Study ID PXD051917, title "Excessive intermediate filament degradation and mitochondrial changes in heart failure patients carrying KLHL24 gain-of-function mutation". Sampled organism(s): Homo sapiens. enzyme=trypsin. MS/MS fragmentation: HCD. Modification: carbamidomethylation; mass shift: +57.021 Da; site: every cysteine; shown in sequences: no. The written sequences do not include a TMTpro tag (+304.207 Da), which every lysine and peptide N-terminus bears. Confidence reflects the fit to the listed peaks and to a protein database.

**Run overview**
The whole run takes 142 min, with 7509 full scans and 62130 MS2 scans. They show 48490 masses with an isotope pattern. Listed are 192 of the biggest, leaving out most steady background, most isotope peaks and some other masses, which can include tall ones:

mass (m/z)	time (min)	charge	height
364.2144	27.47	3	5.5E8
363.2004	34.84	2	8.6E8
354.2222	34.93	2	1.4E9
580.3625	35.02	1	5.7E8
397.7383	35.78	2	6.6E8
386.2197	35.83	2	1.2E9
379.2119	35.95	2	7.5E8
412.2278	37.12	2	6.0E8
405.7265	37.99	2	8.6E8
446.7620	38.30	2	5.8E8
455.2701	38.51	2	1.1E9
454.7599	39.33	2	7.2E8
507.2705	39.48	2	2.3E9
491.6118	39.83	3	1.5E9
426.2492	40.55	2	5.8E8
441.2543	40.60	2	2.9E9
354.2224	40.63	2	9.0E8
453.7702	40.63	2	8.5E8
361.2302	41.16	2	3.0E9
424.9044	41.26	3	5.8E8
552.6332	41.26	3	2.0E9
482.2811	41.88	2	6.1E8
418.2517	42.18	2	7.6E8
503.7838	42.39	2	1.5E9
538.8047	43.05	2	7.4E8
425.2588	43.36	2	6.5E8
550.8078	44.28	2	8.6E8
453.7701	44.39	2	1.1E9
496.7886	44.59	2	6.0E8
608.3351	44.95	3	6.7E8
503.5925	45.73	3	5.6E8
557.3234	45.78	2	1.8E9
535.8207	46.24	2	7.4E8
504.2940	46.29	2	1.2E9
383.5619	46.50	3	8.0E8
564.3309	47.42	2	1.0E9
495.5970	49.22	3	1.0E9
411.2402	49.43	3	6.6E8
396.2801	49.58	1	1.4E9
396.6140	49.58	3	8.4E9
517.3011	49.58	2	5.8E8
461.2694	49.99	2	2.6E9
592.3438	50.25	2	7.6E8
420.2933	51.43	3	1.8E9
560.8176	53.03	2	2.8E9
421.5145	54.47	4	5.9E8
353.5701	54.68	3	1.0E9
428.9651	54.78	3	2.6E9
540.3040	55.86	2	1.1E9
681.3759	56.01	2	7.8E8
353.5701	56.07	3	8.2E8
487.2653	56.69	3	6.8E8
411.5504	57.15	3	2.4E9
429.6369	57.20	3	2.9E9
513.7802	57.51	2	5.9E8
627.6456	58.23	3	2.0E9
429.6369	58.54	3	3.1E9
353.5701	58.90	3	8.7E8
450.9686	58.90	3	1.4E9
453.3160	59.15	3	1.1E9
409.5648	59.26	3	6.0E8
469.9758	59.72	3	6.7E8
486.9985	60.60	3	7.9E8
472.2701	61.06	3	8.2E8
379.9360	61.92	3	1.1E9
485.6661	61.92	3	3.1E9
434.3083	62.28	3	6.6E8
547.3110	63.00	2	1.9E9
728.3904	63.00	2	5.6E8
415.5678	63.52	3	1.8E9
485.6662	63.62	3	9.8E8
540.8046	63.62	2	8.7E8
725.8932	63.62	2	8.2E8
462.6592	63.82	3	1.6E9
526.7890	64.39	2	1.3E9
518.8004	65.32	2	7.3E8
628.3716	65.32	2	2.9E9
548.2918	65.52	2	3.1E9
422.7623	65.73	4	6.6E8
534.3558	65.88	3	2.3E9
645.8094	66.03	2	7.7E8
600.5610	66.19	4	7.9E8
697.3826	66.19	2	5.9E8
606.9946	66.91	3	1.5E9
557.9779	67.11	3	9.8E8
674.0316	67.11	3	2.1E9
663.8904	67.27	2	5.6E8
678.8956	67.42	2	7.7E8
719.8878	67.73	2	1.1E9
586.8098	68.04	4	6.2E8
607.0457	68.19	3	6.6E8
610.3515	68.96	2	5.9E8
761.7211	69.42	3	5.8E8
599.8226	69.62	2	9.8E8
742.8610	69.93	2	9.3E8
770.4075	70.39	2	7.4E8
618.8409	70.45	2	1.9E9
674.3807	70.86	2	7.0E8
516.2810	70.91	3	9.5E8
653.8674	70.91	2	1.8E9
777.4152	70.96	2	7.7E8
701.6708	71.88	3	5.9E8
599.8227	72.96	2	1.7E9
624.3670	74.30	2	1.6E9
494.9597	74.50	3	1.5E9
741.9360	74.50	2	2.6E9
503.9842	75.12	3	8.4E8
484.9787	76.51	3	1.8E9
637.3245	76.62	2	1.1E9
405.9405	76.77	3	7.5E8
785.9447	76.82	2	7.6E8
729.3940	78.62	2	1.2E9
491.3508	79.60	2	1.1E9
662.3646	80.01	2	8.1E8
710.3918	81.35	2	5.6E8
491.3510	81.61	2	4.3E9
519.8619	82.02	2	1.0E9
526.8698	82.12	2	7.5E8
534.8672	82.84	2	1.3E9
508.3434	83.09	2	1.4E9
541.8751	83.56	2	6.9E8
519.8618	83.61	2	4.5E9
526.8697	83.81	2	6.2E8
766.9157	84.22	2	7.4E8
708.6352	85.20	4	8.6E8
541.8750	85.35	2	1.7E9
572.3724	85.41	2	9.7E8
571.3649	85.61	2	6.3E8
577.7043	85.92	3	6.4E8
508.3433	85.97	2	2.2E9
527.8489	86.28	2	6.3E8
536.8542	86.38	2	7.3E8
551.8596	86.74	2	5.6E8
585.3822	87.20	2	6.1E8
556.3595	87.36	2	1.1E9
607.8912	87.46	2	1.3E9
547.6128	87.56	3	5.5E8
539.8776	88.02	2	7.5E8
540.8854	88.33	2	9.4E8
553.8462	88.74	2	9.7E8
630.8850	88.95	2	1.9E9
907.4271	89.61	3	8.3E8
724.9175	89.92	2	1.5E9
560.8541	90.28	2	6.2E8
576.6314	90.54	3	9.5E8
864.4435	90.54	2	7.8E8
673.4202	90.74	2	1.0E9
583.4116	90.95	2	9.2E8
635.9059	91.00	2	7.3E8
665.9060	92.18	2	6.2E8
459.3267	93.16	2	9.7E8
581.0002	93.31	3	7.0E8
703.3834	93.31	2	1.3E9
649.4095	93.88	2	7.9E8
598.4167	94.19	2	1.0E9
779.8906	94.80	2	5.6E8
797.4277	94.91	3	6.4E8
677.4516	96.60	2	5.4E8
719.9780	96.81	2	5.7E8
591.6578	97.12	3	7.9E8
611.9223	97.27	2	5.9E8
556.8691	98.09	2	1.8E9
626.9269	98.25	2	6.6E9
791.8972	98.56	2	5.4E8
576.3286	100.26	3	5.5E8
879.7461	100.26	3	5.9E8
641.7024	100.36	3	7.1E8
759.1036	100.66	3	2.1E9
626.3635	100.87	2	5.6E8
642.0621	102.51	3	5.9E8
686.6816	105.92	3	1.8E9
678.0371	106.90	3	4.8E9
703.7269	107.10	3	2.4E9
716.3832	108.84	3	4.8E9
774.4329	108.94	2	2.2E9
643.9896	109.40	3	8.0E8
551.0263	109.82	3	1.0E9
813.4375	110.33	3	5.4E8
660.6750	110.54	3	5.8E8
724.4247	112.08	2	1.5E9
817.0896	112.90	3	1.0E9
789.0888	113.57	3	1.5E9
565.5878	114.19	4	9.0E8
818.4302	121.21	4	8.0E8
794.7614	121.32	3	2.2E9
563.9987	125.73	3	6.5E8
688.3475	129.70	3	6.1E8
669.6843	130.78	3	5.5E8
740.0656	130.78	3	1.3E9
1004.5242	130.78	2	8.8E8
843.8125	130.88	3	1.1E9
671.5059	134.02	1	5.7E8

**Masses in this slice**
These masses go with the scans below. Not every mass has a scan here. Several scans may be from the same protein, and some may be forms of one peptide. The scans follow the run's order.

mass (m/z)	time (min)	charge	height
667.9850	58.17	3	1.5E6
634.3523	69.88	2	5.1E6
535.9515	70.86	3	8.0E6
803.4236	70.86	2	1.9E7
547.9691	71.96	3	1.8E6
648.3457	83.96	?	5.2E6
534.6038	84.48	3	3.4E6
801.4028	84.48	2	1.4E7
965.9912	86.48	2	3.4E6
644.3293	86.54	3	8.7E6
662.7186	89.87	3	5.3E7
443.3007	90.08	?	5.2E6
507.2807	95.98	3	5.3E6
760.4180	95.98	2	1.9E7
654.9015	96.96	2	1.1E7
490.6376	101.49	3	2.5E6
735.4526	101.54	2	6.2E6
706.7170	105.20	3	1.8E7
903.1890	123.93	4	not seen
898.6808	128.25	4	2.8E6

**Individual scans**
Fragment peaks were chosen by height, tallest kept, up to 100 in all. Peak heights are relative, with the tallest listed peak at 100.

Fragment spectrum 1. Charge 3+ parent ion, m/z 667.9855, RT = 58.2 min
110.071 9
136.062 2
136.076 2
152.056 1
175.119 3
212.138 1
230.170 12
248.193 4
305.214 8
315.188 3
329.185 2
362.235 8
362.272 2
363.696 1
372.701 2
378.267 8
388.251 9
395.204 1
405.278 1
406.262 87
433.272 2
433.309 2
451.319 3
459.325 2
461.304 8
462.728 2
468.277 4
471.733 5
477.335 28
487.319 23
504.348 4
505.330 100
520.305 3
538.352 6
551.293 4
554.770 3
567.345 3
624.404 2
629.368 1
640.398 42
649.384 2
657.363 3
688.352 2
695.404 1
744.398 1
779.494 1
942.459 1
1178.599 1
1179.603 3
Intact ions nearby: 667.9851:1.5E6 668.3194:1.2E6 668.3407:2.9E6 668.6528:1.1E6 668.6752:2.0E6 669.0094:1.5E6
Labelled peaks: y1 +R at 175.119; y3 +YG at 395.204; y5 +GV at 551.293; y6 +H at 688.352; b1 +Y at 468.277; b2 +V at 567.345; b3 +Q at 695.404; imm H at 110.071; imm Y at 136.076; intact tag at 305.214
ID: YVQEDSCQHGVYGR
Confidence: 0.90
Source protein: Myotubularin-related protein 12 (MTMR12, Q9C0I1)

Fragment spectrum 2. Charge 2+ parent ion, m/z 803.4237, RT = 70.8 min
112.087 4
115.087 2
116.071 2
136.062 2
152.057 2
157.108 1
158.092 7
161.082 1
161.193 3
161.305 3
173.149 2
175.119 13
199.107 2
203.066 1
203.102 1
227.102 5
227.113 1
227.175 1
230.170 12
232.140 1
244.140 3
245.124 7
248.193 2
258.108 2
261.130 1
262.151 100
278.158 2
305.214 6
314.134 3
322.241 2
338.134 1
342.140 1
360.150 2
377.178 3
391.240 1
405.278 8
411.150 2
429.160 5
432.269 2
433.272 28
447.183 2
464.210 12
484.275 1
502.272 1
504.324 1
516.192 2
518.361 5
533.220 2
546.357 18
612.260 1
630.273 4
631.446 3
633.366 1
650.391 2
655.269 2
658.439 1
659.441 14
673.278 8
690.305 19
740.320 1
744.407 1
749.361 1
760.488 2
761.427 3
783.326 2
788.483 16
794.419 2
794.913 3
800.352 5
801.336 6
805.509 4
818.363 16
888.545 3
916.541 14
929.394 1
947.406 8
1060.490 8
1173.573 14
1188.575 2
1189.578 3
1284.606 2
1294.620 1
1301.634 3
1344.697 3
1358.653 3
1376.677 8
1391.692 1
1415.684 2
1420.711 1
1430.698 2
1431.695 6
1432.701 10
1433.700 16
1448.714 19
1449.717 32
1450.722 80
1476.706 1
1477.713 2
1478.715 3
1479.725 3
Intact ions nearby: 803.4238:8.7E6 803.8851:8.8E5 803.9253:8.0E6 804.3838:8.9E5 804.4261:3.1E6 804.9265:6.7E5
Labelled peaks: y1 +R at 175.119; y2 +S at 262.151; y3 +D at 377.178; y4 +S at 464.210; y6 +PE at 690.305; y7 +Q at 818.363; y8 +E at 947.406; y9 +L at 1060.490; y10 +L at 1173.573; b1 +Q at 433.272; b2 +L at 546.357; b3 +L at 659.441; b4 +E at 788.483; b5 +Q at 916.541; b9 at 1344.697; y1-H2O at 157.108; y1-NH3 at 158.092; y2-H2O at 244.140; y2-NH3 at 245.124; y3-NH3 at 360.150; y4-NH3 at 447.183; y6-NH3 at 673.278; y7-H2O at 800.352; y7-NH3 at 801.336; y8-H2O at 929.394; a1 at 405.278; a2 at 518.361; a3 at 631.446; a4 at 760.488; a5 at 888.545; prec-H2O 2+ at 794.419; prec-NH3 2+ at 794.913; internal PE-CO at 199.107; internal SD at 203.066; internal PE at 227.102; internal LL at 227.175; internal EQ at 258.108; internal PES at 314.134; internal PESD at 429.160; internal LLEQ at 484.275; internal PESDS at 516.192; imm R-NH3 at 112.087; intact tag at 305.214
ID: QLLEQPESDSR
Confidence: 0.99
Source protein: Utrophin (UTRN, P46939)

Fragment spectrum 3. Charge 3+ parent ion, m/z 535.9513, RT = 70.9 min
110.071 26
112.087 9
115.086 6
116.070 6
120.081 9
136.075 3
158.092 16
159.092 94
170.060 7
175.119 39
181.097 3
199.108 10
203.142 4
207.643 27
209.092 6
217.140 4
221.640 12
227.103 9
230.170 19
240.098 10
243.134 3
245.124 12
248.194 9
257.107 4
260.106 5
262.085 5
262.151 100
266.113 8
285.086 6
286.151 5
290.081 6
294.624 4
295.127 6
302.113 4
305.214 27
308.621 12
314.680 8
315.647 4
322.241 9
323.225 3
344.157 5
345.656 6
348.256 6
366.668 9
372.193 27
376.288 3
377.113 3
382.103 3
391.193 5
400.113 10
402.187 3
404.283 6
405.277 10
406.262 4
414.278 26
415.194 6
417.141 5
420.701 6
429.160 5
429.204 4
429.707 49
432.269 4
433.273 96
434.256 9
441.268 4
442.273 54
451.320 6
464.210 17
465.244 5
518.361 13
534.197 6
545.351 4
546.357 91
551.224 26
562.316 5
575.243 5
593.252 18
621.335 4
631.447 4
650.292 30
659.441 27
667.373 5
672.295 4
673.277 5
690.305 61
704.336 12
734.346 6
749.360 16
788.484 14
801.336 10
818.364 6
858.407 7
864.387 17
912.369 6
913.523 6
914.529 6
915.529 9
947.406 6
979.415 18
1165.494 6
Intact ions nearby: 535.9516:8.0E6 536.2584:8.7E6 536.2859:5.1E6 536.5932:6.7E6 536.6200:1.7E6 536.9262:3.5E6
Same neutral mass as scan 2, in a different charge state and at about the same time. The peaks in common include that scan's b3, b4, y1, y2, y4, y6, y7 and y8.
Labelled peaks: y1 +R at 175.119; y2 +S at 262.151; y4 +SD at 464.210; y5 +E at 593.252; y6 +P at 690.305; y6 2+ at 345.656; y7 +Q at 818.364; y8 +E at 947.406; b1 +Q at 433.273; b2 +L at 546.357; b3 +L at 659.441; b4 +E at 788.484; y1-NH3 at 158.092; y2-NH3 at 245.124; y5-H2O at 575.243; y6-H2O at 672.295; y6-NH3 at 673.277; y7-NH3 at 801.336; a1 at 405.277; a2 at 518.361; a3 at 631.447; internal PESD at 429.160; imm R-NH3 at 112.087; intact tag at 305.214
ID: QLLEQPESDSR
Confidence: 0.99
Source protein: Utrophin (UTRN, P46939)
Likely interfering peptide: HWDDVVCESR, 3+, precursor 536.26. Ions: y3 at 391.193; y4 at 551.224; y5 at 650.292; y6 at 749.360; b4 at 858.407; y7 at 864.387; y8 at 979.415; y9 at 1165.494

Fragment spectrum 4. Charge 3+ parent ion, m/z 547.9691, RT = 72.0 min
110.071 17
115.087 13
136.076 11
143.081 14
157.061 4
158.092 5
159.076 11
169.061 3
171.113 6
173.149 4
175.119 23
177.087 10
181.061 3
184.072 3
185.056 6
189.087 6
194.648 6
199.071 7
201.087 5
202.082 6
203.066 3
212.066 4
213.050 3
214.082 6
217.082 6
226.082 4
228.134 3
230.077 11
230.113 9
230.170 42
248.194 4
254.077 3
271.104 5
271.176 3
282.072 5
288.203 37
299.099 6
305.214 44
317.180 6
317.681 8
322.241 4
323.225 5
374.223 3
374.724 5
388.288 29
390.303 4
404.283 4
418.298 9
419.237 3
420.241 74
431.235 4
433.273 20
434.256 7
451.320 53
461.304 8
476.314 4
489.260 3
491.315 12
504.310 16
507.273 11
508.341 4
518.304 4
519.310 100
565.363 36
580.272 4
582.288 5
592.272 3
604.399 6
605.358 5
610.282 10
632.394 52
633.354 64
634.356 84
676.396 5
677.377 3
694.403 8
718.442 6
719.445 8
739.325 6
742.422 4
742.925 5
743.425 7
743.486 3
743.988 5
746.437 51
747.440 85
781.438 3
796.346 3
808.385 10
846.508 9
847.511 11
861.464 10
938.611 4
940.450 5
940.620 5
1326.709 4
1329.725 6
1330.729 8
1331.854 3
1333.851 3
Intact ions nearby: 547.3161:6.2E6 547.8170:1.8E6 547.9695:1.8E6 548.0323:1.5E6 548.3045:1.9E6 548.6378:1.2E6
Labelled peaks: y1 +K at 451.320; y2 +N at 565.363; y3 +E at 694.403; y4 +S at 781.438; b1 +D at 420.241; b2 +V at 519.310; b3 +L at 632.394; b4 +N at 746.437; b5 +D at 861.464; y3-H2O at 676.396; y3-NH3 at 677.377; a2 at 491.315; a3 at 604.399; a4 at 718.442; intact tag at 305.214
ID: DVLNDSENK
Confidence: 0.99
Source protein: Utrophin (UTRN, P46939)

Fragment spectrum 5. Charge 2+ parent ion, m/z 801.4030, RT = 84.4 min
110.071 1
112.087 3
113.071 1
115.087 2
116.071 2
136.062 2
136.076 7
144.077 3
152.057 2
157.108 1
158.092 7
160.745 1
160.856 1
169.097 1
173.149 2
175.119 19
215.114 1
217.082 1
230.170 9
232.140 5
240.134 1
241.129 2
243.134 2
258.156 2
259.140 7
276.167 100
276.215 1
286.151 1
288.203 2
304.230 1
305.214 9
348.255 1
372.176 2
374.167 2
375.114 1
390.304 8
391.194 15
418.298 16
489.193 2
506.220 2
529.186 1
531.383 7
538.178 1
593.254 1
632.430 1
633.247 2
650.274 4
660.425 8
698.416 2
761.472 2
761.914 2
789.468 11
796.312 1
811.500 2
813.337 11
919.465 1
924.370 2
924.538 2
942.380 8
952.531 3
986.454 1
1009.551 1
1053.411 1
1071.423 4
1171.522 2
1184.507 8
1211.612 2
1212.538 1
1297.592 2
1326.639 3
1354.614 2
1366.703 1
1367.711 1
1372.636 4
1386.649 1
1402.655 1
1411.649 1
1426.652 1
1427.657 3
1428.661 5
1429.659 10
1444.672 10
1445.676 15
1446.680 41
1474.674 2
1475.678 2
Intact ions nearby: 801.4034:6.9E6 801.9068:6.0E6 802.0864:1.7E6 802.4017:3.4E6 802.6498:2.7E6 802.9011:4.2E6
Labelled peaks: y1 +R at 175.119; y2 +T at 276.167; y3 +D at 391.194; y4 +D at 506.220; y5 +S at 593.254; y6 +G at 650.274; y7 +Y at 813.337; y8 +E at 942.380; y9 +E at 1071.423; y10 +L at 1184.507; b1 +L at 418.298; b2 +L at 531.383; b3 +E at 660.425; b4 +E at 789.468; b5 +Y at 952.531; b6 +G at 1009.551; b8 +SD at 1211.612; b9 +D at 1326.639; y1-H2O at 157.108; y1-NH3 at 158.092; y2-H2O at 258.156; y2-NH3 at 259.140; y3-NH3 at 374.167; y4-NH3 at 489.193; y6-NH3 at 633.247; y7-NH3 at 796.312; y8-H2O at 924.370; y9-H2O at 1053.411; a1 at 390.304; a3 at 632.430; a4 at 761.472; a5 at 924.538; internal DT at 217.082; internal LE at 243.134; internal LEE at 372.176; internal GSDD at 375.114; imm R-NH3 at 112.087; imm Y at 136.076; intact tag at 305.214
ID: LLEEYGSDDTR
Confidence: 0.99
Source protein: Utrophin (UTRN, P46939)

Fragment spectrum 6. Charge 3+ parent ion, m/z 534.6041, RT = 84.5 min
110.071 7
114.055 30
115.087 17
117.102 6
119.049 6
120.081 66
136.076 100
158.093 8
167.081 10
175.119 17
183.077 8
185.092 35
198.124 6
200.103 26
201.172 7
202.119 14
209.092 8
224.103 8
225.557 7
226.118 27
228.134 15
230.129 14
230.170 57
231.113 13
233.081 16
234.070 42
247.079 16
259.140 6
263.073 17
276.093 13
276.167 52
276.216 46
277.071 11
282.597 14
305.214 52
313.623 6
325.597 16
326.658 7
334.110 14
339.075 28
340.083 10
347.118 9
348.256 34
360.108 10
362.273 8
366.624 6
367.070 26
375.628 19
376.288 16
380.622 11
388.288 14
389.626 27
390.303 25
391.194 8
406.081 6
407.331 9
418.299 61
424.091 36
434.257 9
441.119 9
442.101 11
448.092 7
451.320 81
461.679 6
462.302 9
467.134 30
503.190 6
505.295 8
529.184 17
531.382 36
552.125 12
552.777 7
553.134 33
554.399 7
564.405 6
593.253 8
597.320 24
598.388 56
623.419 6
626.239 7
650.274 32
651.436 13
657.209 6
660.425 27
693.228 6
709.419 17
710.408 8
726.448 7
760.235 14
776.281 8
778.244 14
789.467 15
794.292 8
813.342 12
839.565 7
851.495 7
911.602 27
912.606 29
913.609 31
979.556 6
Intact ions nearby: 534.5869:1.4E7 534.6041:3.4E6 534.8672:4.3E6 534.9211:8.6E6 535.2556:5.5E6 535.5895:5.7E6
Same neutral mass as scan 5, in a different charge state and at about the same time. Recurring here: scan 5's b3, b4, y1, y2, y3, y5, y6 and y7.
Labelled peaks: y1 +R at 175.119; y2 +T at 276.167; y3 +D at 391.194; y5 +SD at 593.253; y6 +G at 650.274; y7 +Y at 813.342; b1 +L at 418.299; b2 +L at 531.382; b3 +E at 660.425; b4 +E at 789.467; y1-NH3 at 158.093; y2-NH3 at 259.140; a1 at 390.303; imm Y at 136.076; intact tag at 305.214
ID: LLEEYGSDDTR
Confidence: 0.99
Source protein: Utrophin (UTRN, P46939)

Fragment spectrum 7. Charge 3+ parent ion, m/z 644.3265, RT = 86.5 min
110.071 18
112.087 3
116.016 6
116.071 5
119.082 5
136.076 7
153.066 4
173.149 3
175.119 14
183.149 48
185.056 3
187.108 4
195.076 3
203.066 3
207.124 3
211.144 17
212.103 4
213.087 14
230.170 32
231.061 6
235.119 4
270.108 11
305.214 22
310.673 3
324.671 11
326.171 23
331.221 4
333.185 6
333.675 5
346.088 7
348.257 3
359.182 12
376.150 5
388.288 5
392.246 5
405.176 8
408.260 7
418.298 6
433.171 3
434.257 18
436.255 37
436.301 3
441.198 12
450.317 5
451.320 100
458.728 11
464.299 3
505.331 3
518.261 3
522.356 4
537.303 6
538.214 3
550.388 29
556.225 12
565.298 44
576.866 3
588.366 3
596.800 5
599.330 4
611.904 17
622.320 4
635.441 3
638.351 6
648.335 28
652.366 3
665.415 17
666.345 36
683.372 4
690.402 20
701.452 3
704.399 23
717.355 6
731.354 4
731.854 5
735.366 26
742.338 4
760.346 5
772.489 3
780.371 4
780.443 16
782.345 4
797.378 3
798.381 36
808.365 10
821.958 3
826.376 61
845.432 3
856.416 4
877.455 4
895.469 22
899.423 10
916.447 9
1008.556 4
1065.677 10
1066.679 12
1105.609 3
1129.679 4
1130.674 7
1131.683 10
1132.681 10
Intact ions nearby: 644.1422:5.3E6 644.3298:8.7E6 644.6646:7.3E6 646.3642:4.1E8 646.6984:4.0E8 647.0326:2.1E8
Labelled peaks: y1 +K at 451.320; y2 +V at 550.388; y3 +D at 665.415; y4 +D at 780.443; y5 +D at 895.469; y6 +L at 1008.556; y7 +P at 1105.609; b1 +M at 436.255; b2 +E at 565.298; b3 +T at 666.345; b4 +C at 826.376; y5-H2O at 877.455; b3-H2O at 648.335; b4-H2O at 808.365; a1 at 408.260; a2 at 537.303; a3 at 638.351; a4 at 798.381; internal PLD at 326.171; internal DDD at 346.088; internal PLDD at 441.198; internal PLDDD at 556.225; intact tag at 305.214
ID: METCPLDDDVK
Confidence: 0.99
Source protein: Utrophin (UTRN, P46939)

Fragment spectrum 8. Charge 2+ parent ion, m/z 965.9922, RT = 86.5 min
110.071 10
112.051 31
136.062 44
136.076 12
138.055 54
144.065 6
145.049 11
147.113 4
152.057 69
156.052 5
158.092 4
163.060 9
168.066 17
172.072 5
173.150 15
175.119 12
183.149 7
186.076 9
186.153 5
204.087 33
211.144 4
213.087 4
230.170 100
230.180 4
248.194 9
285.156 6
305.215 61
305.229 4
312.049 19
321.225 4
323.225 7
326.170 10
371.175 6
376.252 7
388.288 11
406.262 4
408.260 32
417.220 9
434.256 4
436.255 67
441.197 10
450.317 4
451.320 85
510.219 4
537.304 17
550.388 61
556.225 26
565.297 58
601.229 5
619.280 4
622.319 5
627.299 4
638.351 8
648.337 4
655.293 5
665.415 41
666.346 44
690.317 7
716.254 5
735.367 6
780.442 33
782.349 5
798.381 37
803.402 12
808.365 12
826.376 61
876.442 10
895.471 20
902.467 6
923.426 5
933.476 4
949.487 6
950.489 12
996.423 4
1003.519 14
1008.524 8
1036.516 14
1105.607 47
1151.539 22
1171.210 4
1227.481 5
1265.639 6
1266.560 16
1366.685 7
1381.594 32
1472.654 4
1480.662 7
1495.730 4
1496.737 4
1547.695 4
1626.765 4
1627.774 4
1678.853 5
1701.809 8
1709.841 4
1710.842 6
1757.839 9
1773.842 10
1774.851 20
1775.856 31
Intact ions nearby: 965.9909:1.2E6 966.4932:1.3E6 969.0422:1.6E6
The same neutral mass as scan 7, in a different charge state and at about the same time. Shared peaks include that scan's b3, b4, y1, y2, y3, y4, y5 and y7.
Labelled peaks: y1 +K at 451.320; y2 +V at 550.388; y3 +D at 665.415; y4 +D at 780.442; y5 +D at 895.471; y7 +PL at 1105.607; y8 +C at 1265.639; y9 +T at 1366.685; y10 +E at 1495.730; b1 +M at 436.255; b2 +E at 565.297; b3 +T at 666.346; b4 +C at 826.376; b5 +P at 923.426; b6 +L at 1036.516; b7 +D at 1151.539; b8 +D at 1266.560; b9 +D at 1381.594; b10 +V at 1480.662; b3-H2O at 648.337; b4-H2O at 808.365; a1 at 408.260; a2 at 537.304; a3 at 638.351; a4 at 798.381; a6 at 1008.524; internal PL-CO at 183.149; internal PL at 211.144; internal PLD at 326.170; internal CPL at 371.175; internal PLDD at 441.197; internal PLDDD at 556.225; internal PLDDDV at 655.293; intact tag at 305.215; y10 M+1 at 1496.737
ID: METCPLDDDVK
Confidence: 0.99
Source protein: Utrophin (UTRN, P46939)

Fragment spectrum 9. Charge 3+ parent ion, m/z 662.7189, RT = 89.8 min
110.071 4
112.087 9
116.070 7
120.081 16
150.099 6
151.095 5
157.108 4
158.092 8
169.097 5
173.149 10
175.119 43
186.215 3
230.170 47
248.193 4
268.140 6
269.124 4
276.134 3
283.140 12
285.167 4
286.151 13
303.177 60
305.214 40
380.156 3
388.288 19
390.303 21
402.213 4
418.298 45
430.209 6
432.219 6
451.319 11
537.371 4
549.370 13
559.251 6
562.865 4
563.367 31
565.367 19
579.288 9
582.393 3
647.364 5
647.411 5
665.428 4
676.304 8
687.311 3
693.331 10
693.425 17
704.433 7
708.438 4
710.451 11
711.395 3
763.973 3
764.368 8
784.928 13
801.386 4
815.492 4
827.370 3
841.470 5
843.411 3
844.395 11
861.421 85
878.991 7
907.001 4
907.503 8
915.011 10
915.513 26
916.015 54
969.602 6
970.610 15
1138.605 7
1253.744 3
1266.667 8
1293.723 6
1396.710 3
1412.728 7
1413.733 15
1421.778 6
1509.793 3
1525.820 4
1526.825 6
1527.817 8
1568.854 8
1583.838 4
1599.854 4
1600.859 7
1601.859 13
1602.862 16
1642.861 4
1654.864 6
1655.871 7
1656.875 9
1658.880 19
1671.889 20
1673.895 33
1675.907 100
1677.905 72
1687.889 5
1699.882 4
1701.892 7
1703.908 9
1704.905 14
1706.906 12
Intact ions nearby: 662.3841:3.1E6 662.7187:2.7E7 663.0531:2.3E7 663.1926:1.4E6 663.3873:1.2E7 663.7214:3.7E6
Labelled peaks: y1 +R at 175.119; y2 +Q at 303.177; y3 +E at 432.219; y4 +F at 579.288; y5 +N at 693.331; y6 +A at 764.368; y7 +P at 861.421; y8 +K at 1293.723; y8 2+ at 647.364; y9 +Q at 1421.778; y9 2+ at 711.395; y10 +F at 1568.854; y10 2+ at 784.928; b1 +L at 418.298; b2 +F at 565.367; b3 +Q at 693.425; b4 2+ +K at 563.367; b6 2+ +PA at 647.411; b7 2+ +N at 704.433; y1-H2O at 157.108; y1-NH3 at 158.092; y2-H2O at 285.167; y2-NH3 at 286.151; y5-NH3 at 676.304; y7-H2O at 843.411; y7-NH3 at 844.395; a1 at 390.303; a2 at 537.371; a3 at 665.428; internal PAN at 283.140; internal PANF at 430.209; internal PANFE at 559.251; internal PANFEQ at 687.311; internal FQK at 708.438; imm R-NH3 at 112.087; imm F at 120.081; intact tag at 305.214
ID: LFQKPANFEQR
Confidence: 0.99
Source protein: Utrophin (UTRN, P46939) (or a close relative)

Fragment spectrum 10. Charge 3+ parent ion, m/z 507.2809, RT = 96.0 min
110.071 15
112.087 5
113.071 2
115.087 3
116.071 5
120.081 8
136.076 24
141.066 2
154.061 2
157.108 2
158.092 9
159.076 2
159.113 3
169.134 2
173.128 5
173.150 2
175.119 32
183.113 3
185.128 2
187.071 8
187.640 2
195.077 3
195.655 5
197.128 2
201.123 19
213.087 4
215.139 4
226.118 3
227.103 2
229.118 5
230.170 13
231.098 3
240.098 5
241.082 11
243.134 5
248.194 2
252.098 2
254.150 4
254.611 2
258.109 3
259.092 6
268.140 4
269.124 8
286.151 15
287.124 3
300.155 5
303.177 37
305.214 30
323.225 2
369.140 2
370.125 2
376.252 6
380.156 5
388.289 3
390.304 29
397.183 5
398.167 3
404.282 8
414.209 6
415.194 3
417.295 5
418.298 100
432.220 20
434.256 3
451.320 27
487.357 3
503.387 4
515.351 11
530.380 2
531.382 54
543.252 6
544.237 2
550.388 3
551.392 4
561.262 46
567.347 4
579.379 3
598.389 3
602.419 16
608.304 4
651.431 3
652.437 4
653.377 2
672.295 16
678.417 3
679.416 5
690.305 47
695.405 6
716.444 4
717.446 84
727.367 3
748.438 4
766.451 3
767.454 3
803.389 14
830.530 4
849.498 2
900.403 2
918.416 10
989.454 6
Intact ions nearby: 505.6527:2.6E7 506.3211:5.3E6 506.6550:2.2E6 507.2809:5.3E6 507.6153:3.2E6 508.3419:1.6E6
Labelled peaks: y1 +R at 175.119; y2 +Q at 303.177; y3 +E at 432.220; y4 +E at 561.262; y5 +E at 690.305; y6 +L at 803.389; y7 +D at 918.416; y8 +A at 989.454; b1 +I at 418.298; b2 +I at 531.382; b3 +A at 602.419; b4 +D at 717.446; b5 +L at 830.530; y1-H2O at 157.108; y1-NH3 at 158.092; y2-NH3 at 286.151; y3-H2O at 414.209; y3-NH3 at 415.194; y4-H2O at 543.252; y4-NH3 at 544.237; y5-H2O at 672.295; y7-H2O at 900.403; a1 at 390.304; a2 at 503.387; internal AD-CO at 159.076; internal IA at 185.128; internal AD at 187.071; internal DL-CO at 201.123; internal LE-CO at 215.139; internal DL at 229.118; internal EE-CO at 231.098; internal EQ-H2O at 240.098; internal EE-H2O at 241.082; internal LE at 243.134; internal EQ at 258.109; internal EE at 259.092; internal IAD at 300.155; imm R-NH3 at 112.087; intact tag at 305.214
ID: IIADLEEEQR
Confidence: 0.99
Source protein: Utrophin (UTRN, P46939)

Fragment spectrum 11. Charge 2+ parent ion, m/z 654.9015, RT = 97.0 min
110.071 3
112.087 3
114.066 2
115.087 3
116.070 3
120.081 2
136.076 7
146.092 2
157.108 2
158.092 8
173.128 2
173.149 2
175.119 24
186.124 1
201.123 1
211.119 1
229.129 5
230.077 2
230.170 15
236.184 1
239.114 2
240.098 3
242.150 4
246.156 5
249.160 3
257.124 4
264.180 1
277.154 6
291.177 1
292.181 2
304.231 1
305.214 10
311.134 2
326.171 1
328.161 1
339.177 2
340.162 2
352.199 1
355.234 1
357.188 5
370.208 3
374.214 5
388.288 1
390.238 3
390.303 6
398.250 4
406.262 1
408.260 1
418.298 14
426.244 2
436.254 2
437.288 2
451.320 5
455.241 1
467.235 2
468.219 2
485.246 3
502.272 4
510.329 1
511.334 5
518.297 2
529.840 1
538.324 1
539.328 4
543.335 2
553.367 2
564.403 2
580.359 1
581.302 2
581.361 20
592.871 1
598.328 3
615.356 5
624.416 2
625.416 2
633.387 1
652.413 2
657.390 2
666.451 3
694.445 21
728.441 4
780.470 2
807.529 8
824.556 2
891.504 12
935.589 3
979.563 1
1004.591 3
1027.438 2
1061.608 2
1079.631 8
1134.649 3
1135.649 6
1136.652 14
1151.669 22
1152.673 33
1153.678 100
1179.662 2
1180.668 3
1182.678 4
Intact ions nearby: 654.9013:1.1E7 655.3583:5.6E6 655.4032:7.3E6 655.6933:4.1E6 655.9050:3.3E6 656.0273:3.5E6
Labelled peaks: y1 +R at 175.119; y2 +A at 246.156; y3 +Q at 374.214; y4 +Q at 502.272; y5 +L at 615.356; y6 +I at 728.441; y7 +Y at 891.504; b1 +L at 418.298; b2 +Y at 581.361; b3 +I at 694.445; b4 +L at 807.529; b5 +Q at 935.589; y1-H2O at 157.108; y1-NH3 at 158.092; y2-NH3 at 229.129; y3-NH3 at 357.188; y4-NH3 at 485.246; y5-NH3 at 598.328; a1 at 390.303; a2 at 553.367; a3 at 666.451; internal QQA at 328.161; internal ILQ at 355.234; internal LQQ at 370.208; internal YIL at 390.238; internal YILQ at 518.297; imm R-NH3 at 112.087; imm Y at 136.076; intact tag at 305.214
ID: LYILQQAR
Confidence: 0.99
Source protein: Utrophin (UTRN, P46939)

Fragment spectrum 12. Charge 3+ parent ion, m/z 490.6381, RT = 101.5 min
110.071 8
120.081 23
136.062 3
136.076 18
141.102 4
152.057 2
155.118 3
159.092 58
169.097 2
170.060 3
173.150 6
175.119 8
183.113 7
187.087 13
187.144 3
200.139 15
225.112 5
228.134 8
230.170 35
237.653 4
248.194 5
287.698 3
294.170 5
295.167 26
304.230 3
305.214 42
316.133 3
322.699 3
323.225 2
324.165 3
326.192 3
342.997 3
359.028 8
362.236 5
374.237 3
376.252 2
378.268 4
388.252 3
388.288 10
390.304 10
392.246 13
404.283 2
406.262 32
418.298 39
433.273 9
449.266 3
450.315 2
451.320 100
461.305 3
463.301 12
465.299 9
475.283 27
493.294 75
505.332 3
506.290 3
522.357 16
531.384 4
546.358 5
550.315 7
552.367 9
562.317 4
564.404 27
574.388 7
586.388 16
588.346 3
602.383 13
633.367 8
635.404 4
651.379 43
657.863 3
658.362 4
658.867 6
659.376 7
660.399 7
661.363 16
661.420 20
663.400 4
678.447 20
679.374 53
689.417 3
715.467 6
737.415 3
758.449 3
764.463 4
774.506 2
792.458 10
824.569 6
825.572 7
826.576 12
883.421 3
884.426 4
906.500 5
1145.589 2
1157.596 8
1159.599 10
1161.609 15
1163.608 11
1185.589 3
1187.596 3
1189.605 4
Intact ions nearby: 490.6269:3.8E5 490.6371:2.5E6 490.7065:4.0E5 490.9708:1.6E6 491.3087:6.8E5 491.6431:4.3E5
Labelled peaks: y1 +K at 451.320; y2 +L at 564.404; y3 +N at 678.447; b1 +T at 406.262; b2 +S at 493.294; b3 +W at 679.374; b4 +I at 792.458; b5 +N at 906.500; y3-NH3 at 661.420; y4-NH3 at 774.506; b2-H2O at 475.283; b3-H2O at 661.363; a1 at 378.268; a2 at 465.299; a3 at 651.379; a4 at 764.463; internal IN-CO at 200.139; internal IN at 228.134; imm W at 159.092; intact tag at 305.214
ID: TSWINLK
Confidence: 0.99
Source protein: Utrophin (UTRN, P46939)

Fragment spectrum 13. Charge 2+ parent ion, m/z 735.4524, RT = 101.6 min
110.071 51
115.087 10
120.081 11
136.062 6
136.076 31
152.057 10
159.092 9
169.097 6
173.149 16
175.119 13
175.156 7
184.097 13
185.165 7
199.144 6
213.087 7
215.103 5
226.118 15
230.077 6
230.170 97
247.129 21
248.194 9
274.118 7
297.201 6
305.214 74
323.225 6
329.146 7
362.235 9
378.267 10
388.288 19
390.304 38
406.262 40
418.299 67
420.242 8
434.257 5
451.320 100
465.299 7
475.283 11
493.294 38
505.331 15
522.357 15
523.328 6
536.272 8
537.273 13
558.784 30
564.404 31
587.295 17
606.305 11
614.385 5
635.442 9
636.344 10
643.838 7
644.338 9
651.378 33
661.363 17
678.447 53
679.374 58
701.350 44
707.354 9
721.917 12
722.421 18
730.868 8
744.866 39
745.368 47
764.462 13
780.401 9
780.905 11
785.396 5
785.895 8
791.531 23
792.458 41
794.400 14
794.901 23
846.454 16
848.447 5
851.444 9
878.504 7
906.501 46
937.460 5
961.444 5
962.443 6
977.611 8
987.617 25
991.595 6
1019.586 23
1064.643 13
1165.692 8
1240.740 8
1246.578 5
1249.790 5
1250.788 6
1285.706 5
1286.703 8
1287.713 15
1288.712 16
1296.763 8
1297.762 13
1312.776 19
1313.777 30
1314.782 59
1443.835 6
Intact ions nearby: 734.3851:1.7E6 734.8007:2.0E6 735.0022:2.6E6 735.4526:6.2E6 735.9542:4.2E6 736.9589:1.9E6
The same neutral mass as scan 12, in a different charge state and at about the same time. Recurring here: that scan's b1, b2, b3, b4, b5, y1, y2 and y3.
Labelled peaks: y1 +K at 451.320; y2 +L at 564.404; y3 +N at 678.447; y4 +I at 791.531; y5 +W at 977.611; y6 +S at 1064.643; b1 +T at 406.262; b2 +S at 493.294; b3 +W at 679.374; b4 +I at 792.458; b5 +N at 906.501; b6 +L at 1019.586; b2-H2O at 475.283; b3-H2O at 661.363; a1 at 378.267; a2 at 465.299; a3 at 651.378; a4 at 764.462; a5 at 878.504; a6 at 991.595; imm W at 159.092; intact tag at 305.214
ID: TSWINLK
Confidence: 0.99
Source protein: Utrophin (UTRN, P46939)

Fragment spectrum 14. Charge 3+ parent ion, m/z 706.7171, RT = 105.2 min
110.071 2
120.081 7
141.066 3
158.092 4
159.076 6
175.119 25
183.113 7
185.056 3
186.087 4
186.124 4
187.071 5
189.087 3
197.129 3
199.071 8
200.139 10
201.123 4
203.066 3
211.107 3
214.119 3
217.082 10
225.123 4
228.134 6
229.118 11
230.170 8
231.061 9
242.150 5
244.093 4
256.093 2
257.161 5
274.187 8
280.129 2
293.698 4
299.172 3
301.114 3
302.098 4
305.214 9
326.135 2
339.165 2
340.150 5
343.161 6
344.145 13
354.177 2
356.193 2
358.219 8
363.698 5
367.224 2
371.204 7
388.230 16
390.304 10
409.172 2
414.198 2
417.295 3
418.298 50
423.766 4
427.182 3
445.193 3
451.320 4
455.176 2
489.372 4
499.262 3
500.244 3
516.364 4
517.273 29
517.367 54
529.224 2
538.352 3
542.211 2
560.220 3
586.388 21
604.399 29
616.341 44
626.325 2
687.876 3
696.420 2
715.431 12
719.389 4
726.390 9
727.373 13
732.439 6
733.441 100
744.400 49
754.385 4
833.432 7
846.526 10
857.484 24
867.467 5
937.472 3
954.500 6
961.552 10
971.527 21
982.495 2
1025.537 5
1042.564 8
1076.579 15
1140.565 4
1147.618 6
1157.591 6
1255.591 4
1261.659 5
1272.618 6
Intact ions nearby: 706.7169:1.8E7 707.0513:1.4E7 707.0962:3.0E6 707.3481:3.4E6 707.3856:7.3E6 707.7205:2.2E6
Labelled peaks: y1 +R at 175.119; y2 +V at 274.187; y3 +N at 388.230; y4 +E at 517.273; y5 +V at 616.341; y6 +Q at 744.400; y7 +L at 857.484; y8 +N at 971.527; y9 +A at 1042.564; y10 +D at 1157.591; y11 +D at 1272.618; b1 +L at 418.298; b2 +V at 517.367; b3 +S at 604.399; b4 +E at 733.441; b5 +L at 846.526; b6 +D at 961.552; b7 +D at 1076.579; b8 +A at 1147.618; b9 +N at 1261.659; y1-NH3 at 158.092; y2-NH3 at 257.161; y3-NH3 at 371.204; y4-H2O at 499.262; y4-NH3 at 500.244; y6-H2O at 726.390; y6-NH3 at 727.373; y6-H2O 2+ at 363.698; y8-NH3 at 954.500; y9-NH3 at 1025.537; y10-NH3 at 1140.565; y11-NH3 at 1255.591; b3-H2O at 586.388; b4-H2O at 715.431; a1 at 390.304; a2 at 489.372; internal DA-CO at 159.076; internal AN at 186.087; internal NV-CO at 186.124; internal DA at 187.071; internal SE-CO at 189.087; internal SE-H2O at 199.071; internal NL-CO at 200.139; internal LD-CO at 201.123; internal DD-CO at 203.066; internal NV at 214.119; internal SE at 217.082; internal NL at 228.134; internal LD at 229.118; internal DD at 231.061; internal LQ at 242.150; internal EN at 244.093; internal ANL at 299.172; internal DAN at 301.114; internal DDA at 302.098; internal VEN at 343.161; internal LDD at 344.145; internal NLQ at 356.193; internal DANL at 414.198; internal SELD at 445.193; intact tag at 305.214
ID: LVSELDDANLQVENVR
Confidence: 0.99
Source protein: Utrophin (UTRN, P46939)

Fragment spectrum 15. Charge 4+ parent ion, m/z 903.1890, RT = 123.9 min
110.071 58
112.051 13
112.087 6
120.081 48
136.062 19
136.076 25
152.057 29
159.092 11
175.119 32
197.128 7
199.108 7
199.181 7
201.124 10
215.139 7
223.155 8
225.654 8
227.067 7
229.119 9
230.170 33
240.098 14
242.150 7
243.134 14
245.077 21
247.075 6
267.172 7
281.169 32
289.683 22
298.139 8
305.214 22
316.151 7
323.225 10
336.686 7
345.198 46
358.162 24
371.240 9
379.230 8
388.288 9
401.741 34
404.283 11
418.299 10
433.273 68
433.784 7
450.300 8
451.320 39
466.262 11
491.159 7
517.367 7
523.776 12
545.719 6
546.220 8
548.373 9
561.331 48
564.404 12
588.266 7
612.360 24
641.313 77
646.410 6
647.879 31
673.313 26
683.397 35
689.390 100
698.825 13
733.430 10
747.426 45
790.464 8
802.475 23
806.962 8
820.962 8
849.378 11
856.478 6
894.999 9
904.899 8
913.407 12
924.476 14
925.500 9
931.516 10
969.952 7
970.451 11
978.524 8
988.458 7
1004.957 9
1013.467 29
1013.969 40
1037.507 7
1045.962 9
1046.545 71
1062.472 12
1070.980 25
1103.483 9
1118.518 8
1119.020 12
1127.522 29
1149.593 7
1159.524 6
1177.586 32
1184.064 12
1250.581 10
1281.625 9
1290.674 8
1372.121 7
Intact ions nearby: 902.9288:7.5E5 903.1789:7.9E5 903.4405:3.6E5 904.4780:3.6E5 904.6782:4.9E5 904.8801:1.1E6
Labelled peaks: y1 +R at 175.119; y10 2+ at 673.313; y18 2+ at 1159.524; b1 +Q at 433.273; b2 +Q at 561.331; b3 +Q at 689.390; b4 +L at 802.475; b5 +E at 931.516; b6 +D at 1046.545; b7 +M at 1177.586; b8 +I at 1290.674; y3-CH4SO at 371.240; y8-CH4SO at 988.458; y10-CH4SO at 1281.625; y10-CH4SO 2+ at 641.313; y18-CH4SO 2+ at 1127.522; a7 at 1149.593; internal IDS-H2O at 298.139; internal IDS at 316.151; internal LED at 358.162; imm H at 110.071; imm R-NH3 at 112.087; imm W at 159.092; intact tag at 305.214
ID: QQQLEDMIIDSLQWDDHREETEELM(ox)R as its M+2 isotope
Confidence: 0.85
Runners-up: QQQLEDMIIDSLQ(deam)WDDHREETEELM(ox)R as its M+1 isotope (0.05)
The 1 Da shift has two readings: isotope or deamidation.
Source protein: Utrophin (UTRN, P46939)

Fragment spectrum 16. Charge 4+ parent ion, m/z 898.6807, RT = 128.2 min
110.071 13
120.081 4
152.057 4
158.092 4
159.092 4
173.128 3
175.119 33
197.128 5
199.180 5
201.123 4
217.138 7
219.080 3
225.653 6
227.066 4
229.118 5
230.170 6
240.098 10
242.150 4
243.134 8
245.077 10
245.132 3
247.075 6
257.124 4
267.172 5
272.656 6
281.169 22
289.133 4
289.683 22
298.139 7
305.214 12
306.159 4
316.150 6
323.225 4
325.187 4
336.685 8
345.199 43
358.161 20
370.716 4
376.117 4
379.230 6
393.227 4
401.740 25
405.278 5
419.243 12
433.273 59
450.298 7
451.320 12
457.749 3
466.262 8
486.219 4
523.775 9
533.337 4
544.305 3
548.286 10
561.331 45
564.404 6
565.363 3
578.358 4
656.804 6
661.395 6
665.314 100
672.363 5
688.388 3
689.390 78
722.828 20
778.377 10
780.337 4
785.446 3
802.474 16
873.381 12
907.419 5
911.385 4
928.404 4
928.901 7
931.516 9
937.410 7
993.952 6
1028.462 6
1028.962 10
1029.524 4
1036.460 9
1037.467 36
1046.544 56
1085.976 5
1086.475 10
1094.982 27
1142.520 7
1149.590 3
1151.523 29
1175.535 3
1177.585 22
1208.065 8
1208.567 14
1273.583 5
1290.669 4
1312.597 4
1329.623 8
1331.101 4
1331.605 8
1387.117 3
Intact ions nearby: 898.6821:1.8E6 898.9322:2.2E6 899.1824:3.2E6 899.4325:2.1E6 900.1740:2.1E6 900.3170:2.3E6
Labelled peaks: y1 +R at 175.119; y2 +M at 306.159; y3 +L at 419.243; y4 +E at 548.286; y6 +TE at 778.377; y7 +E at 907.419; y8 +E at 1036.460; y10 +HR at 1329.623; y10 2+ at 665.314; y11 2+ +D at 722.828; y12 2+ +D at 780.337; y13 2+ +W at 873.381; y14 2+ +Q at 937.410; y15 2+ +L at 993.952; y16 2+ +S at 1037.467; y17 2+ +D at 1094.982; y18 2+ +I at 1151.523; y19 2+ +I at 1208.065; y20 2+ +M at 1273.583; y21 2+ +D at 1331.101; b1 +Q at 433.273; b2 +Q at 561.331; b3 +Q at 689.390; b4 +L at 802.474; b5 +E at 931.516; b6 +D at 1046.544; b7 +M at 1177.585; b8 +I at 1290.669; y1-NH3 at 158.092; y2-NH3 at 289.133; y9-NH3 at 1175.535; y10-NH3 at 1312.597; y10-NH3 2+ at 656.804; y14-H2O 2+ at 928.404; y14-NH3 2+ at 928.901; y16-H2O 2+ at 1028.462; y16-NH3 2+ at 1028.962; y17-H2O 2+ at 1085.976; y17-NH3 2+ at 1086.475; y18-H2O 2+ at 1142.520; y22-NH3 2+ at 1387.117; b2-NH3 at 544.305; b3-NH3 at 672.363; b4-NH3 at 785.446; b6-NH3 at 1029.524; a1 at 405.278; a2 at 533.337; a3 at 661.395; a7 at 1149.590; internal SL-CO at 173.128; internal SL at 201.123; internal MI-CO at 217.138; internal DM-CO at 219.080; internal ED-H2O at 227.066; internal ID at 229.118; internal QL at 242.150; internal LE at 243.134; internal ED at 245.077; internal MI at 245.132; internal DM at 247.075; internal QQ at 257.124; internal IDS-H2O at 298.139; internal IDS at 316.150; internal LED at 358.161; internal EDM at 376.117; internal QLED at 486.219; imm H at 110.071; imm W at 159.092; intact tag at 305.214; y19 2+ M+1 at 1208.567; y21 2+ M+1 at 1331.605
ID: QQQLEDMIIDSLQWDDHREETEELMR
Confidence: 0.99
Source protein: Utrophin (UTRN, P46939)

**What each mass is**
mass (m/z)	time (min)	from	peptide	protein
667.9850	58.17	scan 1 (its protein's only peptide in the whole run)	YVQEDSCQHGVYGR	MTMR12 (rests on one peptide)
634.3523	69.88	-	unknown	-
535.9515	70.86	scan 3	QLLEQPESDSR	UTRN
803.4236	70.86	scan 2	QLLEQPESDSR	UTRN
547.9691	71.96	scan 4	DVLNDSENK	UTRN
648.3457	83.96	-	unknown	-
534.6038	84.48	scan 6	LLEEYGSDDTR	UTRN
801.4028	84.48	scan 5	LLEEYGSDDTR	UTRN
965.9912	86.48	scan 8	METCPLDDDVK	UTRN
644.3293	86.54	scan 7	METCPLDDDVK	UTRN
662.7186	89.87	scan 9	LFQKPANFEQR	UTRN (or a close relative)
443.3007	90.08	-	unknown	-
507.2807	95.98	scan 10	IIADLEEEQR	UTRN
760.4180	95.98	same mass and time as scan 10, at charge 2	IIADLEEEQR	UTRN
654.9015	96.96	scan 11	LYILQQAR	UTRN
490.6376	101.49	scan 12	TSWINLK	UTRN
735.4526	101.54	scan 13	TSWINLK	UTRN
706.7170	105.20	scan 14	LVSELDDANLQVENVR	UTRN
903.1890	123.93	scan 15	QQQLEDMIIDSLQWDDHREETEELM(ox)R as its M+2 isotope	UTRN
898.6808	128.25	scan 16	QQQLEDMIIDSLQWDDHREETEELMR	UTRN

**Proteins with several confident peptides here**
- Scans 2, 3, 4, 5, 6, 7, 8, 9, 10, 11, 12, 13, 14, 15 and 16: 10 peptides of Utrophin (UTRN, P46939). These scans cover residues 444-454, 921-929, 1433-1443, 1693-1708, 2328-2353, 2359-2366, 2401-2411, 2422-2428, 3266-3275 and 3351-3361 of its 3433 residues. 1 of the peptides could also come from a close relative.